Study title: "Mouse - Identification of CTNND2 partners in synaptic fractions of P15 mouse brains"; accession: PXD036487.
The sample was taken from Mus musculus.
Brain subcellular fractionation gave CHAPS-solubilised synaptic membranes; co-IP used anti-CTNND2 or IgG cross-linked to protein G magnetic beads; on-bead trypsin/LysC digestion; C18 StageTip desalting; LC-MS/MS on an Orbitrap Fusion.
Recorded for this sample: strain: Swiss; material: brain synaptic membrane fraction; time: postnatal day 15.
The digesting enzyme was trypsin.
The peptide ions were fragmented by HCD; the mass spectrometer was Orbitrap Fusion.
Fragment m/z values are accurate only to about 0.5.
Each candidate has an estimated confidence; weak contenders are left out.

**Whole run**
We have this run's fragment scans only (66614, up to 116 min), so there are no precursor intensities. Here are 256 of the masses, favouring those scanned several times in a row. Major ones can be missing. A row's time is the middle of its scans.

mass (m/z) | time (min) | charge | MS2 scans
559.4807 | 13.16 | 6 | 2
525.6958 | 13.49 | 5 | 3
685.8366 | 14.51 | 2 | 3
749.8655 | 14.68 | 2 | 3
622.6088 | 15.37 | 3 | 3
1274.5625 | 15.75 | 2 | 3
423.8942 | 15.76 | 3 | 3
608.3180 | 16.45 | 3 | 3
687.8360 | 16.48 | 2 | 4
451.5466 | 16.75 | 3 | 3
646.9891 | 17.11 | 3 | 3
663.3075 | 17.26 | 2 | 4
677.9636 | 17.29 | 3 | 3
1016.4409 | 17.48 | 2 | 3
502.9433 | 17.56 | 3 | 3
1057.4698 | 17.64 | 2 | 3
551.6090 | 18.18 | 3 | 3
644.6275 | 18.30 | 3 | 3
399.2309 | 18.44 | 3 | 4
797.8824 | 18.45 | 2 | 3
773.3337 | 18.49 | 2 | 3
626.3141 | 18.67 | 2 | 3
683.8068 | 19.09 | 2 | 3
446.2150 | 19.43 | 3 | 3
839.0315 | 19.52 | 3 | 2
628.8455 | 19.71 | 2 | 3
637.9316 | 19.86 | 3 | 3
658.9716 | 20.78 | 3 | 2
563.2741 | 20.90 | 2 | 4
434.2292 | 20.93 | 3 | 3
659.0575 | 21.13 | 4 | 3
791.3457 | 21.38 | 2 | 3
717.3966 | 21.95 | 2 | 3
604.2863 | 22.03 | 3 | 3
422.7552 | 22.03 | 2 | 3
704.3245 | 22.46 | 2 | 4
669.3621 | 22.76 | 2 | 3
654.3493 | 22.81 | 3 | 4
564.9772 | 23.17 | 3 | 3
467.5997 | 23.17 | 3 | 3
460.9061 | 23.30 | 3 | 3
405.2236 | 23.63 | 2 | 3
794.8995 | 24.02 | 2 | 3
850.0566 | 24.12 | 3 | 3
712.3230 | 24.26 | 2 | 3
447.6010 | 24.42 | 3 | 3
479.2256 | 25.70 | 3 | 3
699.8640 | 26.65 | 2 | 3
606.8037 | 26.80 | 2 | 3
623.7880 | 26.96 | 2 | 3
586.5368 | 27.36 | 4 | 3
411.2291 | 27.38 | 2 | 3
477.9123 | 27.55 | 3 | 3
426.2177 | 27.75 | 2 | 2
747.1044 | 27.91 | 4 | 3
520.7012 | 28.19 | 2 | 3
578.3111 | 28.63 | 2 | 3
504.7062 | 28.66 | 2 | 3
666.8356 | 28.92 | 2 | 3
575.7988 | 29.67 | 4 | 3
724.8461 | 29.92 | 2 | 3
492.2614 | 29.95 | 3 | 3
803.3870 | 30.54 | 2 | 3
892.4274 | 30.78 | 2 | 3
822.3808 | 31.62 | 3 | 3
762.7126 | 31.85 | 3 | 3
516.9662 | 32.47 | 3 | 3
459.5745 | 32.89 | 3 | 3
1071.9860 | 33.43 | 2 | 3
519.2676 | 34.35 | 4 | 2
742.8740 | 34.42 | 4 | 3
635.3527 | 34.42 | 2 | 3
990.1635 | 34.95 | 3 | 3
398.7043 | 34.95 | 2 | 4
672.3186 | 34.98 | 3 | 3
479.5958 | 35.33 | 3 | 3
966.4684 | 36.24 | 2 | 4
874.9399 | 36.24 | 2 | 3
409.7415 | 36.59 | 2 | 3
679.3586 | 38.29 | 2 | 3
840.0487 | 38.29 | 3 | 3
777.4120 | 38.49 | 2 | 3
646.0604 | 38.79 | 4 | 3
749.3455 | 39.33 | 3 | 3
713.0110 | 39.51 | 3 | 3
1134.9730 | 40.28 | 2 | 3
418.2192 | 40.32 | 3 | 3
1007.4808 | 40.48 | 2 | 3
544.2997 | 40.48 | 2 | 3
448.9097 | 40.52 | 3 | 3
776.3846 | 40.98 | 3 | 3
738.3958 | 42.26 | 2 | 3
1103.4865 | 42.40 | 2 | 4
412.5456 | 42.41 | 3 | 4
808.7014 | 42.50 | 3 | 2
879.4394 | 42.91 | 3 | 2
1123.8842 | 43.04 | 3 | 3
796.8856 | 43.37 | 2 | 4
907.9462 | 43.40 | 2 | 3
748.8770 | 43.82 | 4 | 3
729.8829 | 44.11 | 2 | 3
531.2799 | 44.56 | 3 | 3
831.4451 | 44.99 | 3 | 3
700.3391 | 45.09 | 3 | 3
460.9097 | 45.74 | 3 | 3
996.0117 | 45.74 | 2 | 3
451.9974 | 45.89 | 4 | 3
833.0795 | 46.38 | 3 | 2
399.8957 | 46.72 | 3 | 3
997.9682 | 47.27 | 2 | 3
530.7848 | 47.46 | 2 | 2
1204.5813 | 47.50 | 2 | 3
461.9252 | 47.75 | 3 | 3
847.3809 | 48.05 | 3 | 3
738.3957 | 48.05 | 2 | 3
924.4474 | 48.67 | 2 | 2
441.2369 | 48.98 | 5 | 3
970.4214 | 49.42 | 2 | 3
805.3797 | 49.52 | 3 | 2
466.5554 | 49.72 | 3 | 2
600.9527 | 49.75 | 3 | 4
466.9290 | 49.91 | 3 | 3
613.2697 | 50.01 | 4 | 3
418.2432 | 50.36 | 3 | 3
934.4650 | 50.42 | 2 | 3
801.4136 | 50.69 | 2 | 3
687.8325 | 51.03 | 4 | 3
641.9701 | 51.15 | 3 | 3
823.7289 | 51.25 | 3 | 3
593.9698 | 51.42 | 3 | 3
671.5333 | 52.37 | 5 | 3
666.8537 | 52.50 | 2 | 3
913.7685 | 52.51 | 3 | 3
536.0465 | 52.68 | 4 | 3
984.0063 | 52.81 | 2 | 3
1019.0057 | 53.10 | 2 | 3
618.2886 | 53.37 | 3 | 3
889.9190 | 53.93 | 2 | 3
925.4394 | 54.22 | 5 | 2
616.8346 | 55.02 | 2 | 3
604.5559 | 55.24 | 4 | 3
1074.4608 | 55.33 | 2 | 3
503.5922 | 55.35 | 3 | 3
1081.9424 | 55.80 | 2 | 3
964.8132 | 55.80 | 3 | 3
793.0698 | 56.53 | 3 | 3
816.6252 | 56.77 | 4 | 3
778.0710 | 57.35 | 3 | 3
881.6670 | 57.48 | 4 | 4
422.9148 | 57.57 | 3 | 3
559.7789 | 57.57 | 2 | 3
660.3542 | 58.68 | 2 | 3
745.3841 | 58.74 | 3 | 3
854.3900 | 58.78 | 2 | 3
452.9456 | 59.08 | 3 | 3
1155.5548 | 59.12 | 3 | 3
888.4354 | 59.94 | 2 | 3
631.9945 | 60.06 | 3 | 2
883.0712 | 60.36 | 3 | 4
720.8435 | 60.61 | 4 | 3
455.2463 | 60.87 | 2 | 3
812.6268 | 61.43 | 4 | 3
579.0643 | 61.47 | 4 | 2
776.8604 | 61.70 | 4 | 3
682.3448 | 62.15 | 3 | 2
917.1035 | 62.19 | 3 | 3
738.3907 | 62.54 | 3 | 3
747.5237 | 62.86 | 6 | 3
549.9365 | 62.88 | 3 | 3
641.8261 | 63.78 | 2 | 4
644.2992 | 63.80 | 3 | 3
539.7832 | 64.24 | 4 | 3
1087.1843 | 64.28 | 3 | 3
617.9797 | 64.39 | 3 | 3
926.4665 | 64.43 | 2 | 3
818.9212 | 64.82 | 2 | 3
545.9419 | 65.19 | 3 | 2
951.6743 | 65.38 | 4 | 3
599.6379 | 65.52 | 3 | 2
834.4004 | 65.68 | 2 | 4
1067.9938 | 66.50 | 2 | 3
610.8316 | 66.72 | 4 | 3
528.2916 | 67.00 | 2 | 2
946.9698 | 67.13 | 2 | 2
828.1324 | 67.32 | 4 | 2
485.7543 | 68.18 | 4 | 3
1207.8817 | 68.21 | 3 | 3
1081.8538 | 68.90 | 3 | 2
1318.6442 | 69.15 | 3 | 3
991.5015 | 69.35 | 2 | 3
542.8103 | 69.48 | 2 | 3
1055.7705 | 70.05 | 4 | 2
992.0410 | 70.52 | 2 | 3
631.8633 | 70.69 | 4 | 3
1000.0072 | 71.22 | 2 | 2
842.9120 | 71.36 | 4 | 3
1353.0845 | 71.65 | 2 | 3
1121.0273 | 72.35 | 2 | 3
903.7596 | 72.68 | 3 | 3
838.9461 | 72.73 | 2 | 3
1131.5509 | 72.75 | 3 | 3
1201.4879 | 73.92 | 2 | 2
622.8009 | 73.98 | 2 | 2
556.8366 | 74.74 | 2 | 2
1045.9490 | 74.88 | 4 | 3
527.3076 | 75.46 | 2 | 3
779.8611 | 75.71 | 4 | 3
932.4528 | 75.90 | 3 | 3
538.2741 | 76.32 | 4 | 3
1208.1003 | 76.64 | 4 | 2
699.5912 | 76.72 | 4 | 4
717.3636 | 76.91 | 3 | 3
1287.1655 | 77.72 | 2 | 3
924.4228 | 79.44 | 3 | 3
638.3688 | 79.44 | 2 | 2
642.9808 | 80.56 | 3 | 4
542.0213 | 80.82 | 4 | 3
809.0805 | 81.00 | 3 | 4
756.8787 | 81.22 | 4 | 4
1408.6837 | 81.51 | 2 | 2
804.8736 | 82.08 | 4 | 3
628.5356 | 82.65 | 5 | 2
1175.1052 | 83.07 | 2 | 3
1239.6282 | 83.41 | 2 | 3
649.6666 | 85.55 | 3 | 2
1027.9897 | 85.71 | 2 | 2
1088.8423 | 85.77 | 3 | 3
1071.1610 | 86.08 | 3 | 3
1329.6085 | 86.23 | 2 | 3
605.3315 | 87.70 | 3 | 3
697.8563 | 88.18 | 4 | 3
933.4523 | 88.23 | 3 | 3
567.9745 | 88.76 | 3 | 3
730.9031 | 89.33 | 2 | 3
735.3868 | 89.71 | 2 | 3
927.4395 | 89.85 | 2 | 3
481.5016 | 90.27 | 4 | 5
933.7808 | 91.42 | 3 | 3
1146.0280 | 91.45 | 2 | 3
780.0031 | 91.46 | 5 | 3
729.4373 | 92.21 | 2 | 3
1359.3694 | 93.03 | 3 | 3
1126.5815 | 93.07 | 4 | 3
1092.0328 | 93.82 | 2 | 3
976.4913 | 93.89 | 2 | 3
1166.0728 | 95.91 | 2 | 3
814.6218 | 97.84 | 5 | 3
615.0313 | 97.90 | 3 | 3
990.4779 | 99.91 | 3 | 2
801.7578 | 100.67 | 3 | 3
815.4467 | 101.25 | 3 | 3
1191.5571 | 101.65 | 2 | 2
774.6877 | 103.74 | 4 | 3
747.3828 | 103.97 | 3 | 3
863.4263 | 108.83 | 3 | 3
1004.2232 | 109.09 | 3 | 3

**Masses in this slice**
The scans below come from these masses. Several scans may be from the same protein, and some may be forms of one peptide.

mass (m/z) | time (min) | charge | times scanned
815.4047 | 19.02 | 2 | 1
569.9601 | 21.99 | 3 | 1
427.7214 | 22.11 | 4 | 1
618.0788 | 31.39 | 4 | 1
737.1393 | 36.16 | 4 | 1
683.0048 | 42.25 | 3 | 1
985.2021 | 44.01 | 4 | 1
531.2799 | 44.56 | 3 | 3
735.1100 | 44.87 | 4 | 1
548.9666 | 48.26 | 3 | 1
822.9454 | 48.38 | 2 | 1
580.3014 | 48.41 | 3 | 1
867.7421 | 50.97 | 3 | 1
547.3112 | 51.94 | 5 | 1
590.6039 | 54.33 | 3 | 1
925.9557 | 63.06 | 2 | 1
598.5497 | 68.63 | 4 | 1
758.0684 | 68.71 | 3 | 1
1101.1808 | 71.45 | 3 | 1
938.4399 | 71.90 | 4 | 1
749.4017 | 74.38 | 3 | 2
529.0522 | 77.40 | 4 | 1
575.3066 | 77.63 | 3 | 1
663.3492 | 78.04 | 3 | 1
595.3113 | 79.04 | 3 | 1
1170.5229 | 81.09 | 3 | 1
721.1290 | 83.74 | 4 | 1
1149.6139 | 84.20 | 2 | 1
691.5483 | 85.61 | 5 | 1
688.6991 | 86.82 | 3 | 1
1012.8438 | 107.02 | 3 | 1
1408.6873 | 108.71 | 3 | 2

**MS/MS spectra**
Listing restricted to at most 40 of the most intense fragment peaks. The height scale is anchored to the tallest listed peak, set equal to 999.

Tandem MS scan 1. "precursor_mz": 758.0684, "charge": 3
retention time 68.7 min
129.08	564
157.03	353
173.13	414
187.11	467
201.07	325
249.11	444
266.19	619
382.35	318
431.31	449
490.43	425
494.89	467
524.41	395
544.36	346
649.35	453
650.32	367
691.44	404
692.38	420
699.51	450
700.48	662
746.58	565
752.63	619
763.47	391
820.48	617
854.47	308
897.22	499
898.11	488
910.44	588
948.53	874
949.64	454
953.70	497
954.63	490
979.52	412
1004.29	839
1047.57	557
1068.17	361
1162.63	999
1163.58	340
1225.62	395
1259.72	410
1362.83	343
Suggested sequence: HQTLSTLESIDVQEFIKQR
Confidence in the match: 99%
Could also be: -
From: Cadherin 18 (Cdh18, E9Q9Q6)
Identified fragments:
- y9, 1162.63
- y7, 948.53
- y17++, 1004.29
- b2, 266.19
- y6, 820.48
- b8, 910.44
- y12++, 746.58
- y8, 1047.57
- y15++, 897.22
- y16++, 953.70
- y7 13C, 949.64
- y3, 431.31
- b2-NH3, 249.11
- y5, 691.44
- b11, 1225.62
- y8++, 524.41
- y18++, 1068.17
- y4, 544.36
- y11, 1362.83
- y9 13C, 1163.58

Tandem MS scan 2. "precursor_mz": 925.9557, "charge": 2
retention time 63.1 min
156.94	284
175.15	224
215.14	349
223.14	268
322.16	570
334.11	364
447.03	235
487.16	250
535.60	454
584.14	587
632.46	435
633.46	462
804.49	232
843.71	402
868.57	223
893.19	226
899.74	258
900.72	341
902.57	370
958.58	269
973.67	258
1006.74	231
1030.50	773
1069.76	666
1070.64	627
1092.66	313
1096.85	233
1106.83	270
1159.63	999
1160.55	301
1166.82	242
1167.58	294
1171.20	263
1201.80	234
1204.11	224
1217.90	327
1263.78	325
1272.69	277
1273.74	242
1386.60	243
Suggested sequence: SYTLNIEGANTHLDFR
Confidence in the match: 99%
Could also be: -
From: Cadherin 18 (Cdh18, E9Q9Q6)
Identified fragments:
- y10, 1159.63
- y9, 1030.50
- y2, 322.16
- y7, 902.57
- b3-H2O, 334.11
- y10 13C, 1160.55
- y11, 1272.69
- a2, 223.14
- y8, 973.67
- y8++, 487.16
- y12, 1386.60
- y11 13C, 1273.74
- b7-NH3, 804.49
- y1, 175.15

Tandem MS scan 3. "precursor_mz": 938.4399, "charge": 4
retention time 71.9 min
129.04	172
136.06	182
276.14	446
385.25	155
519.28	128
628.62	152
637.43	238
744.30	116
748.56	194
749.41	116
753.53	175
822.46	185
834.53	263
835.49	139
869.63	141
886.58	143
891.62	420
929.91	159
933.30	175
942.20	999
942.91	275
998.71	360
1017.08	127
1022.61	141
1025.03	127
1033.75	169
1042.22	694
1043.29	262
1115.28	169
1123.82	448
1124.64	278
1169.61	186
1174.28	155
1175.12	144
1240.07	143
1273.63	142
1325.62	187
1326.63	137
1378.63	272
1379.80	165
Suggested sequence: IKANDADTGSNADMTYSITNGDGIGVFSISTDKDTR
Confidence in the match: 90%
Could also be: -
From: Cadherin 18 (Cdh18, E9Q9Q6)
Identified fragments:
- y18++, 942.20
- y20++, 1042.22
- y21++, 1123.82
- y2, 276.14
- y17++, 891.62
- y19++, 998.71
- y16++, 834.53
- b13++, 637.43
- y14++, 748.56
- y12, 1325.62
- y10, 1169.61
- y7, 822.46
- immonium Y, 136.06
- b15++, 753.53
- y22++, 1174.28
- b9, 886.58
- y23++, 1240.07
- b13, 1273.63
- y9, 1022.61
- y12 13C, 1326.63
- y4, 519.28

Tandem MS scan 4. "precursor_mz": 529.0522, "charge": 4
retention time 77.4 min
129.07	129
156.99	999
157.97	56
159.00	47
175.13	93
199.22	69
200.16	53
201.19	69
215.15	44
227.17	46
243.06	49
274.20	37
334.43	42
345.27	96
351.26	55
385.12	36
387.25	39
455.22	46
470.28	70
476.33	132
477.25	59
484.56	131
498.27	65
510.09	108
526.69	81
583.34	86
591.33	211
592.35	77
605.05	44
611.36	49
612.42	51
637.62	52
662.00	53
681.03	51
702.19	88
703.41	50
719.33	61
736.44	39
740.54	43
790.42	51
Suggested sequence: KGAQIIKEVLLEAQDMAVR as its M+1 isotope
Confidence in the match: 99%
Could also be: -
From: Large ribosomal subunit protein uL22m (Mrpl22, Q8BU88)
Identified fragments:
- y1-H2O, 156.99
- y5, 591.33
- y4, 476.33
- b9++, 484.56
- b3++, 129.07
- y3, 345.27
- y1, 175.13
- a6, 583.34
- y5 13C, 592.35
- b5, 498.27
- y6, 719.33
- y7, 790.42
- b6, 611.36
- y2, 274.20

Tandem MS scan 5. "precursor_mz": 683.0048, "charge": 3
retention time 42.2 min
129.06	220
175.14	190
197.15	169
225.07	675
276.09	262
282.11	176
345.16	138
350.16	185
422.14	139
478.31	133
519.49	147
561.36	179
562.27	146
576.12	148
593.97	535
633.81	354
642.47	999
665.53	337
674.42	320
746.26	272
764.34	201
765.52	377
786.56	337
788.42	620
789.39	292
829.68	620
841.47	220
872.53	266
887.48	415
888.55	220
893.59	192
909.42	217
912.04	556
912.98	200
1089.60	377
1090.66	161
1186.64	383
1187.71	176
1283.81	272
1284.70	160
Suggested sequence: SHGYMSTPPPVKEYLQGR
Confidence in the match: 98%
Could also be: -
From: Protein FAM210A (Fam210a, Q8BGY7)
Identified fragments:
- y11++, 642.47
- b2, 225.07
- y16++, 912.04
- y10++, 593.97
- y10, 1186.64
- y9, 1089.60
- y6, 765.52
- y11, 1283.81
- b7-H2O, 746.26
- b7, 764.34
- y7, 893.59
- y1, 175.14
- y10 13C, 1187.71
- b3, 282.11
- a2, 197.15
- y9 13C, 1090.66
- y11 13C, 1284.70
- b5, 576.12
- b10-H2O++, 519.49

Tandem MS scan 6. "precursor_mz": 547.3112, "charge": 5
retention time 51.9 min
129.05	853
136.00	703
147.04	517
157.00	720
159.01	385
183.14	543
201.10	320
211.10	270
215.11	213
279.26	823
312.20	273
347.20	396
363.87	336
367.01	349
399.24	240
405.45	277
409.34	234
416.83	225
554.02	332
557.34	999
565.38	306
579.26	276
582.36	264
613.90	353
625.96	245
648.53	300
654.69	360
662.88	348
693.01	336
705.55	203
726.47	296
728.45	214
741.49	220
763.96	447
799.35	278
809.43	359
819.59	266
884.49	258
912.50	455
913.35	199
Suggested sequence: RIEAEEAIKGLNGQKPLGAAEPITVK
Confidence in the match: 99%
Could also be: -
From: ELAV-like protein 3 (Elavl3, Q60900)
Identified fragments:
- y5, 557.34
- a1 or y1-H2O, 129.05
- y5++, 279.26
- y1, 147.04
- b8, 912.50
- y3, 347.20
- b12++, 662.88
- b7, 799.35
- b16+++, 579.26
- b15++, 819.59
- a8, 884.49
- b3, 399.24
- b6, 728.45
- b8 13C, 913.35

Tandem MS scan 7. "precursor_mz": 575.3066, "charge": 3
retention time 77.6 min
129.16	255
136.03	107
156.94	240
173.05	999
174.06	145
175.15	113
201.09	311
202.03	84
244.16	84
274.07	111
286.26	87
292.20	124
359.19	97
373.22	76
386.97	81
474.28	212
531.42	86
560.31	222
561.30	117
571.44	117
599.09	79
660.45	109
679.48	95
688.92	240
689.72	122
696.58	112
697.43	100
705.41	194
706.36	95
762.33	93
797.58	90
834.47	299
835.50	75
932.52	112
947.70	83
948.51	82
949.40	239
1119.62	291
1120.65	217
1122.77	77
Suggested sequence: SLFGSIGDIESCKLVR
Confidence in the match: 99%
Could also be: -
From: ELAV-like protein 3 (Elavl3, Q60900)
Identified fragments:
- a2, 173.05
- b2, 201.09
- y7, 834.47
- y10, 1119.62
- y13++, 688.92
- y10++, 560.31
- y10 13C, 1120.65
- y8++ or b5-H2O, 474.28
- y6, 705.41
- y1, 175.15
- y2, 274.07
- y12++ or b13-H2O++, 660.45
- y6 13C, 706.36
- y14++, 762.33
- y7 13C, 835.50

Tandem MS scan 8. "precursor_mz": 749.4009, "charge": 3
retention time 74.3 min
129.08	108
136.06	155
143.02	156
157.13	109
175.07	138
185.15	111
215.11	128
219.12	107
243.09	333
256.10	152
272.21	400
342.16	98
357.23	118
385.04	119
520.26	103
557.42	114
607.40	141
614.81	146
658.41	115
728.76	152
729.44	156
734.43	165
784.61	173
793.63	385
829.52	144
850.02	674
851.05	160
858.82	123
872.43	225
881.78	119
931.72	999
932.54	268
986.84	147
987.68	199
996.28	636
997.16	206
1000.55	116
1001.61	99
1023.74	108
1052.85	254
Suggested sequence: AALEYLEDIDLKTLEKEPR
Confidence in the match: 99%
Could also be: -
From: Peroxiredoxin-like 2A (Prxl2a, Q9CYH2)
Identified fragments:
- y15++, 931.72
- y14++, 850.02
- y16++, 996.28
- y2, 272.21
- y13++, 793.63
- y17++, 1052.85
- y7, 872.43
- y13-H2O++, 784.61
- b2, 143.02
- immonium Y, 136.06
- y12++, 728.76
- b3, 256.10
- y10++ or b11-H2O++, 614.81
- y1, 175.07
- b4, 385.04
- y8, 1000.55
- y5, 658.41
- y9++, 557.42
- y1-H2O, 157.13
- a5, 520.26

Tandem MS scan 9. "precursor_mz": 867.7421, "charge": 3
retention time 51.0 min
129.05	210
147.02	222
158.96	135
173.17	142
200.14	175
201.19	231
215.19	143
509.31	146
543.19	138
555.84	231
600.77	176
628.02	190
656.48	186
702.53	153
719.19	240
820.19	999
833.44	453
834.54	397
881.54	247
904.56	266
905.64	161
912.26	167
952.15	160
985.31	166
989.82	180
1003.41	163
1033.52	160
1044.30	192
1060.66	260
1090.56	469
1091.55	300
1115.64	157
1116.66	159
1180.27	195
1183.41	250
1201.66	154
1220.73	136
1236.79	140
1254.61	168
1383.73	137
Suggested sequence: ELENHFLGGGEAGAQGEAGGPLSSTSK as its M+1 isotope
Confidence in the match: 65%
Could also be: ELENHFLGGGEAGAQ[+0.9840]GEAGGPLSSTSK [15%]; ELEN[+0.9840]HFLGGGEAGAQGEAGGPLSSTSK [5%]
From: SH3 and multiple ankyrin repeat domains protein 2 (Shank2, Q80Z38)
Identified fragments (best match):
- y12, 1090.56
- y9, 833.44
- y12 13C, 1091.55
- y10, 904.56
- b11, 1183.41
- y7, 719.19
- y1, 147.02
- y1-H2O, 129.05
- b12++, 628.02
- b13++, 656.48
- y22++ or b21++, 989.82
- y13-H2O++, 600.77
- b12, 1254.61
- y10 13C, 905.64
- y11, 1033.52
- y13-NH3, 1201.66
- y5, 509.31
- a2, 215.19

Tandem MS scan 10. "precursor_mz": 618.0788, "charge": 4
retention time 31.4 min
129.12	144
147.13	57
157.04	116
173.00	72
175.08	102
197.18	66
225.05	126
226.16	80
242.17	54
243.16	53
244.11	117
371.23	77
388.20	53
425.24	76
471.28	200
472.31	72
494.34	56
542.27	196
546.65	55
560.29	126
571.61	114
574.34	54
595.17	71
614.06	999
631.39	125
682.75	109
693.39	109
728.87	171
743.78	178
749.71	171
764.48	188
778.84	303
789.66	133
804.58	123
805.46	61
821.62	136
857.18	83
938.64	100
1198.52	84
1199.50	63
Suggested sequence: KHCSERLSVLQMDVTKPEQIK
Confidence in the match: 90%
Could also be: -
From: Estradiol 17-beta-dehydrogenase 2 (Hsd17b2, P51658)
Identified fragments:
- b8++, 471.28
- b13++, 764.48
- y1-H2O, 129.12
- y10++, 595.17
- y1, 147.13
- y2-H2O, 242.17
- y3, 388.20

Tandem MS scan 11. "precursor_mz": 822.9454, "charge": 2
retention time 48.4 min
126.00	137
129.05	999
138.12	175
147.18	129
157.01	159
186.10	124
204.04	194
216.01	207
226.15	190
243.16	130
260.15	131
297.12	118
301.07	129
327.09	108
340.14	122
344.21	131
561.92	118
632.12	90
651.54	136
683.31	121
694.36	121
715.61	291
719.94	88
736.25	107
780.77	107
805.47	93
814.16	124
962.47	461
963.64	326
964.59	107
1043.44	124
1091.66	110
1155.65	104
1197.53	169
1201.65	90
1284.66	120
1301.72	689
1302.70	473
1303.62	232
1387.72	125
Suggested sequence: TNKPLEPESEFIIK
Confidence in the match: 99%
Could also be: -
From: Cadherin 18 (Cdh18, E9Q9Q6)
Identified fragments:
- y1-H2O, 129.05
- y11, 1301.72
- y11 13C, 1302.70
- y8, 962.47
- y8 13C, 963.64
- y12++, 715.61
- b2, 216.01
- y11++, 651.54
- b3, 344.21
- y2, 260.15
- y2-NH3, 243.16
- y1, 147.18
- prec-H2O++, 814.16
- b6, 683.31
- y11-NH3, 1284.66
- y9, 1091.66
- b3-NH3, 327.09

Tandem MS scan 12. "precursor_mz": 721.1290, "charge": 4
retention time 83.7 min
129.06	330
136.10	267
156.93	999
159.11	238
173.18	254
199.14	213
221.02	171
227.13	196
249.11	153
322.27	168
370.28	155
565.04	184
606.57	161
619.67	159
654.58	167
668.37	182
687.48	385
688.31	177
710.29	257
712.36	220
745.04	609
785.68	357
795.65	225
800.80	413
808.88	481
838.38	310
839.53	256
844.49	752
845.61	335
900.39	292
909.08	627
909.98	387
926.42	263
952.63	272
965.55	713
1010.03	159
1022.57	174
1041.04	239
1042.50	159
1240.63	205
Suggested sequence: GAQIIKEVLLEAQDMAVRDHNVEFR
Confidence in the match: 99%
Could also be: -
From: Large ribosomal subunit protein uL22m (Mrpl22, Q8BU88)
Identified fragments:
- y14++, 844.49
- y16++, 965.55
- y15++, 909.08
- y12++, 745.04
- y13++, 808.88
- y20+++, 800.80
- y11++, 687.48
- b2, 129.06
- y21+++, 838.38
- y15-NH3++ or y15-H2O++, 900.39
- b9, 952.63
- b19++, 1041.04
- a7, 712.36
- y2, 322.27
- y15+++, 606.57
- b4, 370.28

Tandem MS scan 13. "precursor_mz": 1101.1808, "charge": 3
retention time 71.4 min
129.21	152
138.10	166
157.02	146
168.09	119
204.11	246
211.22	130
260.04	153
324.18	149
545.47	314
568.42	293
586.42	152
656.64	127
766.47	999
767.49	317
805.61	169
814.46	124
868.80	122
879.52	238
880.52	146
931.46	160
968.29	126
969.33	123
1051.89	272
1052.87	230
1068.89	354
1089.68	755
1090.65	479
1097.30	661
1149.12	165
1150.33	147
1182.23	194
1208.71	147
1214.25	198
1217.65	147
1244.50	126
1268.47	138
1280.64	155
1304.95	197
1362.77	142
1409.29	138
Suggested sequence: MQASKFPEEGGFGDEDETEQPLLPTPGAAPR
Confidence in the match: 90%
Could also be: -
From: SH3 and multiple ankyrin repeat domains protein 2 (Shank2, Q80Z38)
Identified fragments:
- y8, 766.47
- y11, 1089.68
- y11 13C, 1090.65
- y8 13C, 767.49
- y11++, 545.47
- y6, 568.42
- y9, 879.52
- y25++, 1304.95
- b2, 260.04
- y12, 1217.65
- y9 13C, 880.52
- b23++, 1268.47

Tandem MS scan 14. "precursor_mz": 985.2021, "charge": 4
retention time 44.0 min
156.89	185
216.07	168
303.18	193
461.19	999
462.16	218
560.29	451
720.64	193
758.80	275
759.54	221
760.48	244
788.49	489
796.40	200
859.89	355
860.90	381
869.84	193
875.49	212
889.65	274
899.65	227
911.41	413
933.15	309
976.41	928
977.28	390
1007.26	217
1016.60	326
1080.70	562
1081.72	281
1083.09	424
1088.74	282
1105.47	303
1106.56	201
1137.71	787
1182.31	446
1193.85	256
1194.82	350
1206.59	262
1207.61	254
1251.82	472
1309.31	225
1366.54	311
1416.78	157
Suggested sequence: TGGIGDSRPPSFHPHASGGSQENLDNDTETDSLVSAQR as its M+1 isotope
Confidence in the match: 35%
Could also be: TGGIGDSRPPSFHPHASGGSQ[+0.9840]ENLDNDTETDSLVSAQR [15%]; TGGIGDSR[+0.9840]PPSFHPHASGGSQENLDNDTETDSLVSAQR [15%]; TGGIGDSRPPSFHPHASGGSQENLDN[+0.9840]DTETDSLVSAQR [10%]
From: Segment polarity protein dishevelled homolog DVL-3 (Dvl3, Q61062), if the peptide is right
Identified fragments (best match):
- y4, 461.19
- y9, 976.41
- b23++, 1137.71
- b22++, 1080.70
- b25++, 1251.82
- y5, 560.29
- b27+++, 911.41
- y9 13C, 977.28
- b27++, 1366.54
- y10, 1105.47
- b32+++, 1088.74
- b23+++, 758.80
- y16++, 889.65
- y11, 1206.59
- b24++, 1193.85
- y7, 760.48
- b19-H2O++, 899.65
- y4 13C, 462.16
- y8, 875.49
- y10 13C, 1106.56
- b24+++, 796.40
- y2, 303.18
- b22+++, 720.64
- b3, 216.07
- b28++, 1416.78

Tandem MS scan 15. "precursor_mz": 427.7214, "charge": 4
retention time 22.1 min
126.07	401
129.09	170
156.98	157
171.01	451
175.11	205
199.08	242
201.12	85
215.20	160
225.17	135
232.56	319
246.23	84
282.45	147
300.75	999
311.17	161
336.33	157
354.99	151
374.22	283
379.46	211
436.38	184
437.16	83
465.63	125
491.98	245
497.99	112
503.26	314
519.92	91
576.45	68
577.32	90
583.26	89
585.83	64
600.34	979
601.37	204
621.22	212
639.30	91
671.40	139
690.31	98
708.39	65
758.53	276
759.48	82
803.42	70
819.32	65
Suggested sequence: ESPSHGLELSAPEKAR
Confidence in the match: 99%
Could also be: -
From: Long-chain-fatty-acid--CoA ligase ACSBG1 (Acsbg1, Q99PU5)
Identified fragments:
- y5++, 300.75
- y5, 600.34
- y4, 503.26
- y3, 374.22
- y7 or b15-H2O++, 758.53
- b2-H2O, 199.08
- y1, 175.11
- y5 13C, 601.37
- y8++, 436.38
- y6++, 336.33
- y6, 671.40
- y13+++, 465.63
- y14+++, 497.99
- b7-H2O, 690.31
- y2, 246.23
- b7, 708.39
- b8-H2O, 819.32
- y11++, 585.83

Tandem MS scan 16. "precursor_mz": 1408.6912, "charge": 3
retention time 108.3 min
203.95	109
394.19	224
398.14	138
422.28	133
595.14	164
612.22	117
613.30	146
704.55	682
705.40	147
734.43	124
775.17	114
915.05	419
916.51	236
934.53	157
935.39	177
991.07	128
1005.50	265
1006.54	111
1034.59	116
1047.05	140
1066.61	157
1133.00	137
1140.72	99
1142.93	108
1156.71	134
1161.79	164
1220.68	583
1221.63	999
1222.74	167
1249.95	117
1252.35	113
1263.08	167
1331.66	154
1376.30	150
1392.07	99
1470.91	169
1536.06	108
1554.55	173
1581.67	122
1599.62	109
Suggested sequence: no peptide assigned

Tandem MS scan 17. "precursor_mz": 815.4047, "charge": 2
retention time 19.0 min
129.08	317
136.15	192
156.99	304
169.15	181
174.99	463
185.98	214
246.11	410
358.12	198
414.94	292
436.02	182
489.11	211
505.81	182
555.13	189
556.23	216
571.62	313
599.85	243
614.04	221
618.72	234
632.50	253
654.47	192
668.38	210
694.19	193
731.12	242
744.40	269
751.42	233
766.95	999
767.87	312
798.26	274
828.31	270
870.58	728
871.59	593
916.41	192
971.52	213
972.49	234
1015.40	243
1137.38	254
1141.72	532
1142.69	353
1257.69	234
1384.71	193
Suggested sequence: MNQDGLTPQQRVDK
Confidence in the match: 90%
Could also be: -
From: Hippocalcin-like protein 4 (Hpcal4, Q8BGZ1)
Identified fragments:
- y7, 870.58
- y10, 1141.72
- b2, 246.11
- y10 13C, 1142.69
- y1-H2O, 129.08
- y10++, 571.62
- y8, 971.52
- b4, 489.11
- y12, 1384.71
- y7++, 436.02

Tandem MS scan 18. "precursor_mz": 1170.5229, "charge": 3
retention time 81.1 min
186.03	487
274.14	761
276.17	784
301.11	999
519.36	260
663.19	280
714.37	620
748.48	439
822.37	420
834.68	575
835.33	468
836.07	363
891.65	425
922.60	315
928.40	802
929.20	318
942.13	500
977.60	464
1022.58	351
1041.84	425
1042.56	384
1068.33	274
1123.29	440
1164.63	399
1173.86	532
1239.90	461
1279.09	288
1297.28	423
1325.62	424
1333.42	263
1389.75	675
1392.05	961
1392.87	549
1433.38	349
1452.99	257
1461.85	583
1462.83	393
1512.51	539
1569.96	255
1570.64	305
Compared with scan 3, this peptide measures about 241.18 Da lighter. The peaks in common include scan 3's y9, y12, y14++, y17++, y18++, y20++, y22++ and y23++.
Suggested sequence: ANDADTGSNADMTYSITNGDGIGVFSISTDKDTR
Confidence in the match: 99%
Could also be: -
From: Cadherin 18 (Cdh18, E9Q9Q6)
Identified fragments:
- b3, 301.11
- y2, 276.17
- y26++, 1389.75
- y28++, 1461.85
- y29++, 1512.51
- y22++, 1173.86
- y18++, 942.13
- b2, 186.03
- y23++, 1239.90
- y21++, 1123.29
- y14++, 748.48
- y17++, 891.65
- y20++, 1041.84
- y12, 1325.62
- y24++, 1297.28
- y7, 822.37
- prec-H2O+++, 1164.63
- y9, 1022.58
- y27++, 1433.38
- b26-H2O++, 1279.09
- y12++, 663.19
- y4, 519.36
- y28-H2O++ or y28-NH3++, 1452.99
- y30++, 1569.96

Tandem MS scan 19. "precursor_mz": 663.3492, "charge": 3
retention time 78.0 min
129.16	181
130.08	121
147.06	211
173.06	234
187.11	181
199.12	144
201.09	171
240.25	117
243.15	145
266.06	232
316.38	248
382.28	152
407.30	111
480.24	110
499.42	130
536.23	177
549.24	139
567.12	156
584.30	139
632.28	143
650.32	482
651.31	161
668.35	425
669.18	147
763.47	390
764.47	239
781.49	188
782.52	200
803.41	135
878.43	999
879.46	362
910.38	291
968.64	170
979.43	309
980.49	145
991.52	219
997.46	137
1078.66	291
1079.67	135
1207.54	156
Relative to scan 1, the neutral mass is about 284.16 Da lighter. The peaks in common include that scan's b2 and b8. Moved by the same mass: scan 1's y3 to 147.06 (y1 here), y5 to 407.30 (y3 here), y6 to 536.23 (y4 here), y8 to 763.47 (y6 here), y9 to 878.43 (y7 here).
Suggested sequence: HQTLSTLESIDVQEFIK
Confidence in the match: 99%
Could also be: -
From: Cadherin 18 (Cdh18, E9Q9Q6)
Identified fragments:
- y7, 878.43
- b6-H2O, 650.32
- b6, 668.35
- y6, 763.47
- y7 13C, 879.46
- b9-H2O, 979.43
- b8, 910.38
- y9, 1078.66
- y6 13C, 764.47
- b2, 266.06
- y8, 991.52
- y1, 147.06
- b14-H2O++, 782.52
- b7, 781.49
- y1-H2O, 129.16
- y4, 536.23
- b5, 567.12
- y10, 1207.54
- y6++ or b7-H2O++, 382.28
- b6 13C, 669.18
- y2-NH3, 243.15
- b9-H2O 13C, 980.49
- b5-H2O, 549.24
- b9, 997.46
- y9 13C, 1079.67
- b9++, 499.42
- y3, 407.30
- b4, 480.24

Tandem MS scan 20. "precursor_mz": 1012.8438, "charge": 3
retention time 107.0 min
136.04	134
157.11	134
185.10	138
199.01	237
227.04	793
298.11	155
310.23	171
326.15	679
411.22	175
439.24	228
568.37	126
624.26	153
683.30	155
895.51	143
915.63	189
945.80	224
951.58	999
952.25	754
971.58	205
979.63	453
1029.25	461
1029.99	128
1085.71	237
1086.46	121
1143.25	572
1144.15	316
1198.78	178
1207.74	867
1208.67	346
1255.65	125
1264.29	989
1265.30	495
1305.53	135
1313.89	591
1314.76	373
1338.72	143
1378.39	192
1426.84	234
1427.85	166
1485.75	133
Suggested sequence: LAPEVLEDLVQNTEFSEQELKQWYK
Confidence in the match: 99%
Could also be: -
From: Hippocalcin-like protein 4 (Hpcal4, Q8BGZ1)
Identified fragments:
- y23+++, 951.58
- y20++, 1264.29
- b11 or y19++, 1207.74
- y21++, 1313.89
- y18++ or b20++, 1143.25
- y16++, 1029.25
- y15++, 979.63
- y17++, 1085.71
- y23++, 1426.84
- y22++, 1378.39
- y14++, 915.63
- b4, 411.22
- y2, 310.23
- y4, 624.26
- y10, 1338.72
- b2, 185.10
- immonium Y, 136.04
- a2, 157.11
- y11, 1485.75

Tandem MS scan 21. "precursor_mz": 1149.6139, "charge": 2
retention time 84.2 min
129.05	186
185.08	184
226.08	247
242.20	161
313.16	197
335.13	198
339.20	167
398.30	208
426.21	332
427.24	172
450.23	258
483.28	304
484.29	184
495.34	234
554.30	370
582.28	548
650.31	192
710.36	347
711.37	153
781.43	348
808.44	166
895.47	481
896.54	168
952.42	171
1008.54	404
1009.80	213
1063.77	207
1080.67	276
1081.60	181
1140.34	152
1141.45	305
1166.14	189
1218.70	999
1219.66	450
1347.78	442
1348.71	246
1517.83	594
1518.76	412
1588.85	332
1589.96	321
Suggested sequence: SPQLGVQAGLEPILSSATVDSTK
Confidence in the match: 99%
Could also be: -
From: Ankyrin repeat and LEM domain-containing protein 2 (Ankle2, Q6P1H6)
Identified fragments:
- y12, 1218.70
- y15, 1517.83
- b6, 582.28
- y9, 895.47
- y12 13C, 1219.66
- y13, 1347.78
- y15 13C, 1518.76
- y10, 1008.54
- a6, 554.30
- b8, 781.43
- b7, 710.36
- b4, 426.21
- y16, 1588.85
- y16 13C, 1589.96
- prec-NH3++, 1141.45
- b5, 483.28
- b11, 1080.67
- y4, 450.23
- y13 13C, 1348.71
- a4, 398.30
- y3, 335.13
- b3, 313.16
- y6, 650.31
- y1-H2O, 129.05
- b2, 185.08
- b11 13C, 1081.60
- y9 13C, 896.54
- y8, 808.44
- b7 13C, 711.37

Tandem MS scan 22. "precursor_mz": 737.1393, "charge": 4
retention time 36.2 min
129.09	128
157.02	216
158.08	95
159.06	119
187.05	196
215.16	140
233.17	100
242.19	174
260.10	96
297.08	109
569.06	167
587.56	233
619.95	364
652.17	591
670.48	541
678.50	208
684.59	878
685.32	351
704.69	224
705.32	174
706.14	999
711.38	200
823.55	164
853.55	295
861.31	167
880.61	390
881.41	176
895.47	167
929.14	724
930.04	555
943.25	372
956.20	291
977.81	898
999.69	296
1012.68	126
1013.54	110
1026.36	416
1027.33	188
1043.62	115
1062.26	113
Suggested sequence: SAPAQGGSAPAPPPPPTHTVQHEGFLLRK
Confidence in the match: 90%
Could also be: -
From: Spectrin beta chain (Sptbn4, E9PX29)
Identified fragments:
- y17++, 977.81
- y18+++, 684.59
- y16++, 929.14
- y17+++, 652.17
- y18++, 1026.36
- y15++, 880.61
- y16+++, 619.95
- y8, 999.69
- y15+++, 587.56
- b7, 569.06
- b11, 895.47
- y1-H2O, 129.09
- b2, 159.06

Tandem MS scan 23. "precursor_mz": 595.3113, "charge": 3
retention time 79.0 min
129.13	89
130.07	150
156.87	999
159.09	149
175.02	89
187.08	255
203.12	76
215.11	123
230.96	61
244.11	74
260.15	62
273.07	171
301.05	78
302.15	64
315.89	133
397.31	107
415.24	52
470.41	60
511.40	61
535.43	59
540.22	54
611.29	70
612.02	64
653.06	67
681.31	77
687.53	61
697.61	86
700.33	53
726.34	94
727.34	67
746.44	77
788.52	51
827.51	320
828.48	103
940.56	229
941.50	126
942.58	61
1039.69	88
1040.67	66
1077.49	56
Suggested sequence: NWETDVVLTDTLHLK
Confidence in the match: 99%
Could also be: -
From: Nitric oxide synthase 1 (Nos1, Q9Z0J4)
Identified fragments:
- y7, 827.51
- y8, 940.56
- a2, 273.07
- y1-NH3, 130.07
- immonium W, 159.09
- y8 13C, 941.50
- y3, 397.31
- y7 13C, 828.48
- y6, 726.34
- y1-H2O, 129.13
- y9, 1039.69
- b2, 301.05
- y5, 611.29
- y9 13C, 1040.67
- y2, 260.15
- y9-H2O++, 511.40
- b8-H2O++, 470.41

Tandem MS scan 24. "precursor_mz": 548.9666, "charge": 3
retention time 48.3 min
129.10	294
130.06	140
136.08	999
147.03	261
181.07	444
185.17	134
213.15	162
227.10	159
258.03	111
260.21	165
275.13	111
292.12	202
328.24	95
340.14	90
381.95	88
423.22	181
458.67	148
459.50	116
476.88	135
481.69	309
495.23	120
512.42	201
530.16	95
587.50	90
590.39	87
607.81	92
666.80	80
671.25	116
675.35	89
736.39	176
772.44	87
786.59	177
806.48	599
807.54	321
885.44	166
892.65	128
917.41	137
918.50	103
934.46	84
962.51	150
Same neutral mass as scan 11, in a different charge state and at about the same time. The peaks in common include that scan's y1, y2 and y8.
Suggested sequence: TNKPLEPESEFIIK
Confidence in the match: 90%
Could also be: -
From: Cadherin 18 (Cdh18, E9Q9Q6)
Identified fragments:
- y8++, 481.69
- y1-H2O, 129.10
- y1, 147.03
- b4-H2O, 423.22
- y6, 736.39
- y2, 260.21
- y8, 962.51
- b7-H2O++, 381.95
- y13++, 772.44

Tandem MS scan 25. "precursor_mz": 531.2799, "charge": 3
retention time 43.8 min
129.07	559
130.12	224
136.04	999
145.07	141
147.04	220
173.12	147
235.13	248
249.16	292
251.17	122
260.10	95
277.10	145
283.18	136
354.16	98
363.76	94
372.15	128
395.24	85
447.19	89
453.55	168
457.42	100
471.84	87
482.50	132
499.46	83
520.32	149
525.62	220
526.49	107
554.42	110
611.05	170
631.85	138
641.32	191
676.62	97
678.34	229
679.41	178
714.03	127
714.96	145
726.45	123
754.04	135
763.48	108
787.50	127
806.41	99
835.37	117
Suggested sequence: FSHLGPFKDATMLK
Confidence in the match: 99%
Could also be: -
From: Cadherin 18 (Cdh18, E9Q9Q6)
Identified fragments:
- y1-H2O, 129.07
- b2, 235.13
- y6, 678.34
- y1, 147.04
- y11++, 611.05
- y12+++, 453.55
- b3, 372.15
- y10++, 554.42
- y7, 806.41
- b3-H2O, 354.16
- y2, 260.10

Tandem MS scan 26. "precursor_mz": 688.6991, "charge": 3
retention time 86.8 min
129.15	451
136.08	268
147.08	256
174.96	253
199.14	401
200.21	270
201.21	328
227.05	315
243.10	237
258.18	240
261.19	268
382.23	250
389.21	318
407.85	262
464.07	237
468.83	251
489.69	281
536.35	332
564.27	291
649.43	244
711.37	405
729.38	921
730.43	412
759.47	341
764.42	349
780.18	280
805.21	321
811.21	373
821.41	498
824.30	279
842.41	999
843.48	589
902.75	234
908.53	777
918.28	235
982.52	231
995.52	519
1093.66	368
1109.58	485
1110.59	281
Suggested sequence: MIHSLFLINSSGDIFLEK
Confidence in the match: 99%
Could also be: -
From: AP-3 complex subunit mu-2 (Ap3m2, Q8R2R9)
Identified fragments:
- b7, 842.41
- b6, 729.38
- y8, 908.53
- b7 13C, 843.48
- y9, 995.52
- y7, 821.41
- y10, 1109.58
- y1-H2O, 129.15
- b6 13C, 730.43
- b6-H2O, 711.37
- y6, 764.42
- y4, 536.35
- y3, 389.21
- b5-H2O, 564.27
- y10 13C, 1110.59
- y1, 147.08
- b3, 382.23
- y5, 649.43
- y2-H2O, 258.18

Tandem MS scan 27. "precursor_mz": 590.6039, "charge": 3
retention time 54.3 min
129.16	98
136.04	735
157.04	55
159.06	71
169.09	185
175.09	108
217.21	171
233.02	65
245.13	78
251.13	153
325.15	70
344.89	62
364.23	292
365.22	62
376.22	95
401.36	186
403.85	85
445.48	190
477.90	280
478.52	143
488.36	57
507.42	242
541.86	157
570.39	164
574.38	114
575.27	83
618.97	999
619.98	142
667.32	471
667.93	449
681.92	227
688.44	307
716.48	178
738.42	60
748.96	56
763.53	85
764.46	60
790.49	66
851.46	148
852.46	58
Suggested sequence: LMYPDDNMDMLQKR
Confidence in the match: 45%
Could also be: -
From: Ankyrin repeat and LEM domain-containing protein 2 (Ankle2, Q6P1H6), if the peptide is right
Identified fragments:
- immonium Y, 136.04
- y11++, 681.92
- a2, 217.21
- y1, 175.09
- y12++, 763.53
- b2, 245.13
- y6, 790.49
- y1-H2O, 157.04

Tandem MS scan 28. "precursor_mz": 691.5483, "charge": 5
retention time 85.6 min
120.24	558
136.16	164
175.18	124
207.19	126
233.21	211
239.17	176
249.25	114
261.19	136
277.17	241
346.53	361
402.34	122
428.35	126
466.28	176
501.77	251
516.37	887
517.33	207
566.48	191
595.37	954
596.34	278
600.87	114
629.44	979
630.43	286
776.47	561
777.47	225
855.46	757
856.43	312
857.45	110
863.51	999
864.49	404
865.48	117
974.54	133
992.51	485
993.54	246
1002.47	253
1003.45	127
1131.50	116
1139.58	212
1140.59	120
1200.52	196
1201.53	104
Suggested sequence: WELLQQVDTSTRTHNLEPYFESFINNLR as its M+3 isotope
Confidence in the match: 85%
Could also be: -
From: Keratin, type II cytoskeletal 1 (KRT1, P04264, Homo sapiens) (or a close relative), a common contaminant
Identified fragments:
- y7, 863.51
- y5, 629.44
- y4, 516.37
- y6, 776.47
- immonium F, 120.24
- y8, 992.51
- y7 13C, 864.49
- y5 13C, 630.43
- y8 13C, 993.54
- y6 13C, 777.47
- y9, 1139.58
- y4 13C, 517.33
- b10, 1200.52
- immonium Y, 136.16
- y8-H2O, 974.54
- y1, 175.18
- y3, 402.34
- y9 13C, 1140.59
- b10++, 600.87
- b10 13C, 1201.53

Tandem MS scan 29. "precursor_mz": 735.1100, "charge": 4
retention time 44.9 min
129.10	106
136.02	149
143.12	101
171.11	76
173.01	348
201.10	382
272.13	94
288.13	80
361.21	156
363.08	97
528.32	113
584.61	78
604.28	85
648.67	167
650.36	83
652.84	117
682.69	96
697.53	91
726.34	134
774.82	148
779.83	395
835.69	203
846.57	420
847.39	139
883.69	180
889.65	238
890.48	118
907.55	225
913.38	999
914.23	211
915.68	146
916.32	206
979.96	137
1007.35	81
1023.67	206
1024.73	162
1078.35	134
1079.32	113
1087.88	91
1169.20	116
Suggested sequence: AEAESLYQSKYEELQITAGRHGDSVR
Confidence in the match: 95%
Could also be: -
From: Keratin, type II cytoskeletal 1 (KRT1, P04264, Homo sapiens) (or a close relative), a common contaminant
Identified fragments:
- y24+++, 913.38
- y22+++, 846.57
- y20+++, 779.83
- b2, 201.10
- a2, 173.01
- y23+++, 889.65
- y18++, 1023.67
- y8 or y23-H2O+++, 883.69
- y3, 361.21
- immonium Y, 136.02
- y17++, 979.96
- y20++, 1169.20
- y10++, 528.32
- b3, 272.13
- y19++, 1087.88
- y11++, 584.61

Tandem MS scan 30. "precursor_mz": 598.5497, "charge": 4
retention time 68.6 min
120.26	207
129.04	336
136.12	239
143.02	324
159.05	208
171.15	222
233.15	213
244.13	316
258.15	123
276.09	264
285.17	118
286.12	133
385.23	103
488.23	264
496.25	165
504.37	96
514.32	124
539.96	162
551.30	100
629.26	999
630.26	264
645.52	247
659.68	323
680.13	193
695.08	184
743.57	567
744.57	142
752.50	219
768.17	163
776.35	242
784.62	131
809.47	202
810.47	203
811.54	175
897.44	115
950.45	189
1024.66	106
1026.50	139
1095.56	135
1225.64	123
Suggested sequence: REVEDFQPYFKGEIFLDEK as its M+2 isotope
Confidence in the match: 99%
Could also be: -
From: Peroxiredoxin-like 2A (Prxl2a, Q9CYH2)
Identified fragments:
- b5, 629.26
- y12++, 743.57
- a1 or y1-H2O, 129.04
- b5 13C, 630.26
- y2, 276.09
- b6, 776.35
- immonium Y, 136.12
- immonium F, 120.26
- y8, 950.45
- y11++, 695.08
- b4-H2O or y12+++, 496.25
- y9++, 539.96
- b2, 286.12
- b4, 514.32
- y10, 1225.64
- a2 or y2-H2O, 258.15
- b3, 385.23
- y4, 504.37

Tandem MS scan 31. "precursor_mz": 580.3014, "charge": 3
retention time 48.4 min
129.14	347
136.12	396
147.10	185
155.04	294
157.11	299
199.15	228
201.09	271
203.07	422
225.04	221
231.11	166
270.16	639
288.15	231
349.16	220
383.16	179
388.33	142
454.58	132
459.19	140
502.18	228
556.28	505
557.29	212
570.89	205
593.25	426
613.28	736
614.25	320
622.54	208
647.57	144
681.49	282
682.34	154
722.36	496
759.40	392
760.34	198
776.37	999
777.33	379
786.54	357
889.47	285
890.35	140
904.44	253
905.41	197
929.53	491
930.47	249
Suggested sequence: KLAELYGEIESERTT
Confidence in the match: 99%
Could also be: -
From: Cadherin 18 (Cdh18, E9Q9Q6)
Identified fragments:
- y6, 722.36
- y5, 593.25
- immonium Y, 136.12
- b3++, 157.11
- b8, 904.44
- y9-H2O++, 502.18
- b2-NH3, 225.04
- b7++, 388.33

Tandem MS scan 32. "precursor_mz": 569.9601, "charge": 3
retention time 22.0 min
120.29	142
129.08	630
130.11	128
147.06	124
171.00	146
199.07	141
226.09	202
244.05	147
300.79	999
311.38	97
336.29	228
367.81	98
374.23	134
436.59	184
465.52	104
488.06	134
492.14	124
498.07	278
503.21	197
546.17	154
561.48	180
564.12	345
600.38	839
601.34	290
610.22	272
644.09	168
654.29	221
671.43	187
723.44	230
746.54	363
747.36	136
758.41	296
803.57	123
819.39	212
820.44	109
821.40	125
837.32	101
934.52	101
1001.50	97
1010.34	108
The same neutral mass as scan 15, in a different charge state and at about the same time. Recurring here: scan 15's y3, y4, y5, y5++, y6, y6++ and y14+++.
Suggested sequence: ESPSHGLELSAPEKAR
Confidence in the match: 99%
Could also be: -
From: Long-chain-fatty-acid--CoA ligase ACSBG1 (Acsbg1, Q99PU5)
Identified fragments:
- y5++, 300.79
- y5, 600.38
- y14++, 746.54
- prec-H2O+++, 564.12
- y7, 758.41
- y5 13C, 601.34
- y14+++, 498.07
- y6++, 336.29
- y12++ or y6-NH3, 654.29
- b8-H2O, 819.39
- y4, 503.21
- y6, 671.43
- y8++ or y12+++, 436.59
- b2-H2O, 199.07
- y3, 374.23
- b8-H2O 13C, 820.44
- b8, 837.32

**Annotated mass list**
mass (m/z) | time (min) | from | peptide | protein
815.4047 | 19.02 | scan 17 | MNQDGLTPQQRVDK | Hpcal4
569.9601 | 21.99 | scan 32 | ESPSHGLELSAPEKAR | Acsbg1
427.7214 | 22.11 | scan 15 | ESPSHGLELSAPEKAR | Acsbg1
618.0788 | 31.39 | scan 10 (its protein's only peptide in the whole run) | KHCSERLSVLQMDVTKPEQIK | Hsd17b2 (rests on one peptide)
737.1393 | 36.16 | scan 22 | SAPAQGGSAPAPPPPPTHTVQHEGFLLRK | Sptbn4
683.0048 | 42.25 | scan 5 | SHGYMSTPPPVKEYLQGR | Fam210a
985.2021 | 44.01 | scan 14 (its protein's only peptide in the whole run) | TGGIGDSRPPSFHPHASGGSQENLDNDTETDSLVSAQR as its M+1 isotope (only a guess) | Dvl3, if the peptide is right (rests on one peptide)
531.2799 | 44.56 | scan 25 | FSHLGPFKDATMLK | Cdh18
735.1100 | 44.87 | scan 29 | AEAESLYQSKYEELQITAGRHGDSVR | KRT1 of Homo sapiens (or a close relative), a contaminant
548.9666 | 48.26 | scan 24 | TNKPLEPESEFIIK | Cdh18
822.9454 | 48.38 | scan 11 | TNKPLEPESEFIIK | Cdh18
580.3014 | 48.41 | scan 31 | KLAELYGEIESERTT | Cdh18
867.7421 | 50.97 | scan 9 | ELENHFLGGGEAGAQGEAGGPLSSTSK as its M+1 isotope (modification uncertain) | Shank2
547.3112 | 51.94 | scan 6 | RIEAEEAIKGLNGQKPLGAAEPITVK | Elavl3
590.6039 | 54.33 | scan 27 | LMYPDDNMDMLQKR (only a guess) | Ankle2, if the peptide is right
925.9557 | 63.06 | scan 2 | SYTLNIEGANTHLDFR | Cdh18
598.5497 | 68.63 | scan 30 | REVEDFQPYFKGEIFLDEK as its M+2 isotope | Prxl2a
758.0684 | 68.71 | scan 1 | HQTLSTLESIDVQEFIKQR | Cdh18
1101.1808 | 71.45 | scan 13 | MQASKFPEEGGFGDEDETEQPLLPTPGAAPR | Shank2
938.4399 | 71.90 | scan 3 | IKANDADTGSNADMTYSITNGDGIGVFSISTDKDTR | Cdh18
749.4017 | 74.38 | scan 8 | AALEYLEDIDLKTLEKEPR | Prxl2a
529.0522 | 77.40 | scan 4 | KGAQIIKEVLLEAQDMAVR as its M+1 isotope | Mrpl22
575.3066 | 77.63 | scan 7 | SLFGSIGDIESCKLVR | Elavl3
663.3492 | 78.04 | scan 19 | HQTLSTLESIDVQEFIK | Cdh18
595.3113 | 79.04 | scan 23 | NWETDVVLTDTLHLK | Nos1
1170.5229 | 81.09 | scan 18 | ANDADTGSNADMTYSITNGDGIGVFSISTDKDTR | Cdh18
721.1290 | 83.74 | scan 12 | GAQIIKEVLLEAQDMAVRDHNVEFR | Mrpl22
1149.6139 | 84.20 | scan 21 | SPQLGVQAGLEPILSSATVDSTK | Ankle2
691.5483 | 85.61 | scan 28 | WELLQQVDTSTRTHNLEPYFESFINNLR as its M+3 isotope | KRT1 of Homo sapiens (or a close relative), a contaminant
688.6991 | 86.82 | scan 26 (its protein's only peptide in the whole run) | MIHSLFLINSSGDIFLEK | Ap3m2 (rests on one peptide)
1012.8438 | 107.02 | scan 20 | LAPEVLEDLVQNTEFSEQELKQWYK | Hpcal4
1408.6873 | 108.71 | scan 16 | no label | -

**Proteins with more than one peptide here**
- Scans 1, 2, 3, 11, 18, 19, 24, 25 and 31: 8 peptides of Cadherin 18 (Cdh18, E9Q9Q6). These scans cover residues 135-148, 290-325, 342-371, 701-719 and 776-790 of its 790 residues.
- Scans 4 and 12: 2 peptides of Large ribosomal subunit protein uL22m (Mrpl22, Q8BU88). These scans cover residues 106-131 of its 206 residues.
- Scans 6 and 7: 2 peptides of ELAV-like protein 3 (Elavl3, Q60900). These scans cover residues 57-72 and 176-201 of its 367 residues.
- Scans 8 and 30: 2 peptides of Peroxiredoxin-like 2A (Prxl2a, Q9CYH2). These scans cover residues 33-51 and 108-126 of its 218 residues.
- Scans 9 and 13: 2 peptides of SH3 and multiple ankyrin repeat domains protein 2 (Shank2, Q80Z38). These scans cover residues 746-803 of its 1476 residues.
- Scans 17 and 20: 2 peptides of Hippocalcin-like protein 4 (Hpcal4, Q8BGZ1). These scans cover residues 8-32 and 140-153 of its 191 residues.
- Scans 28 and 29: 2 peptides of Keratin, type II cytoskeletal 1 (KRT1, P04264, Homo sapiens), a common contaminant. These scans cover residues 212-239 and 367-392 of its 644 residues.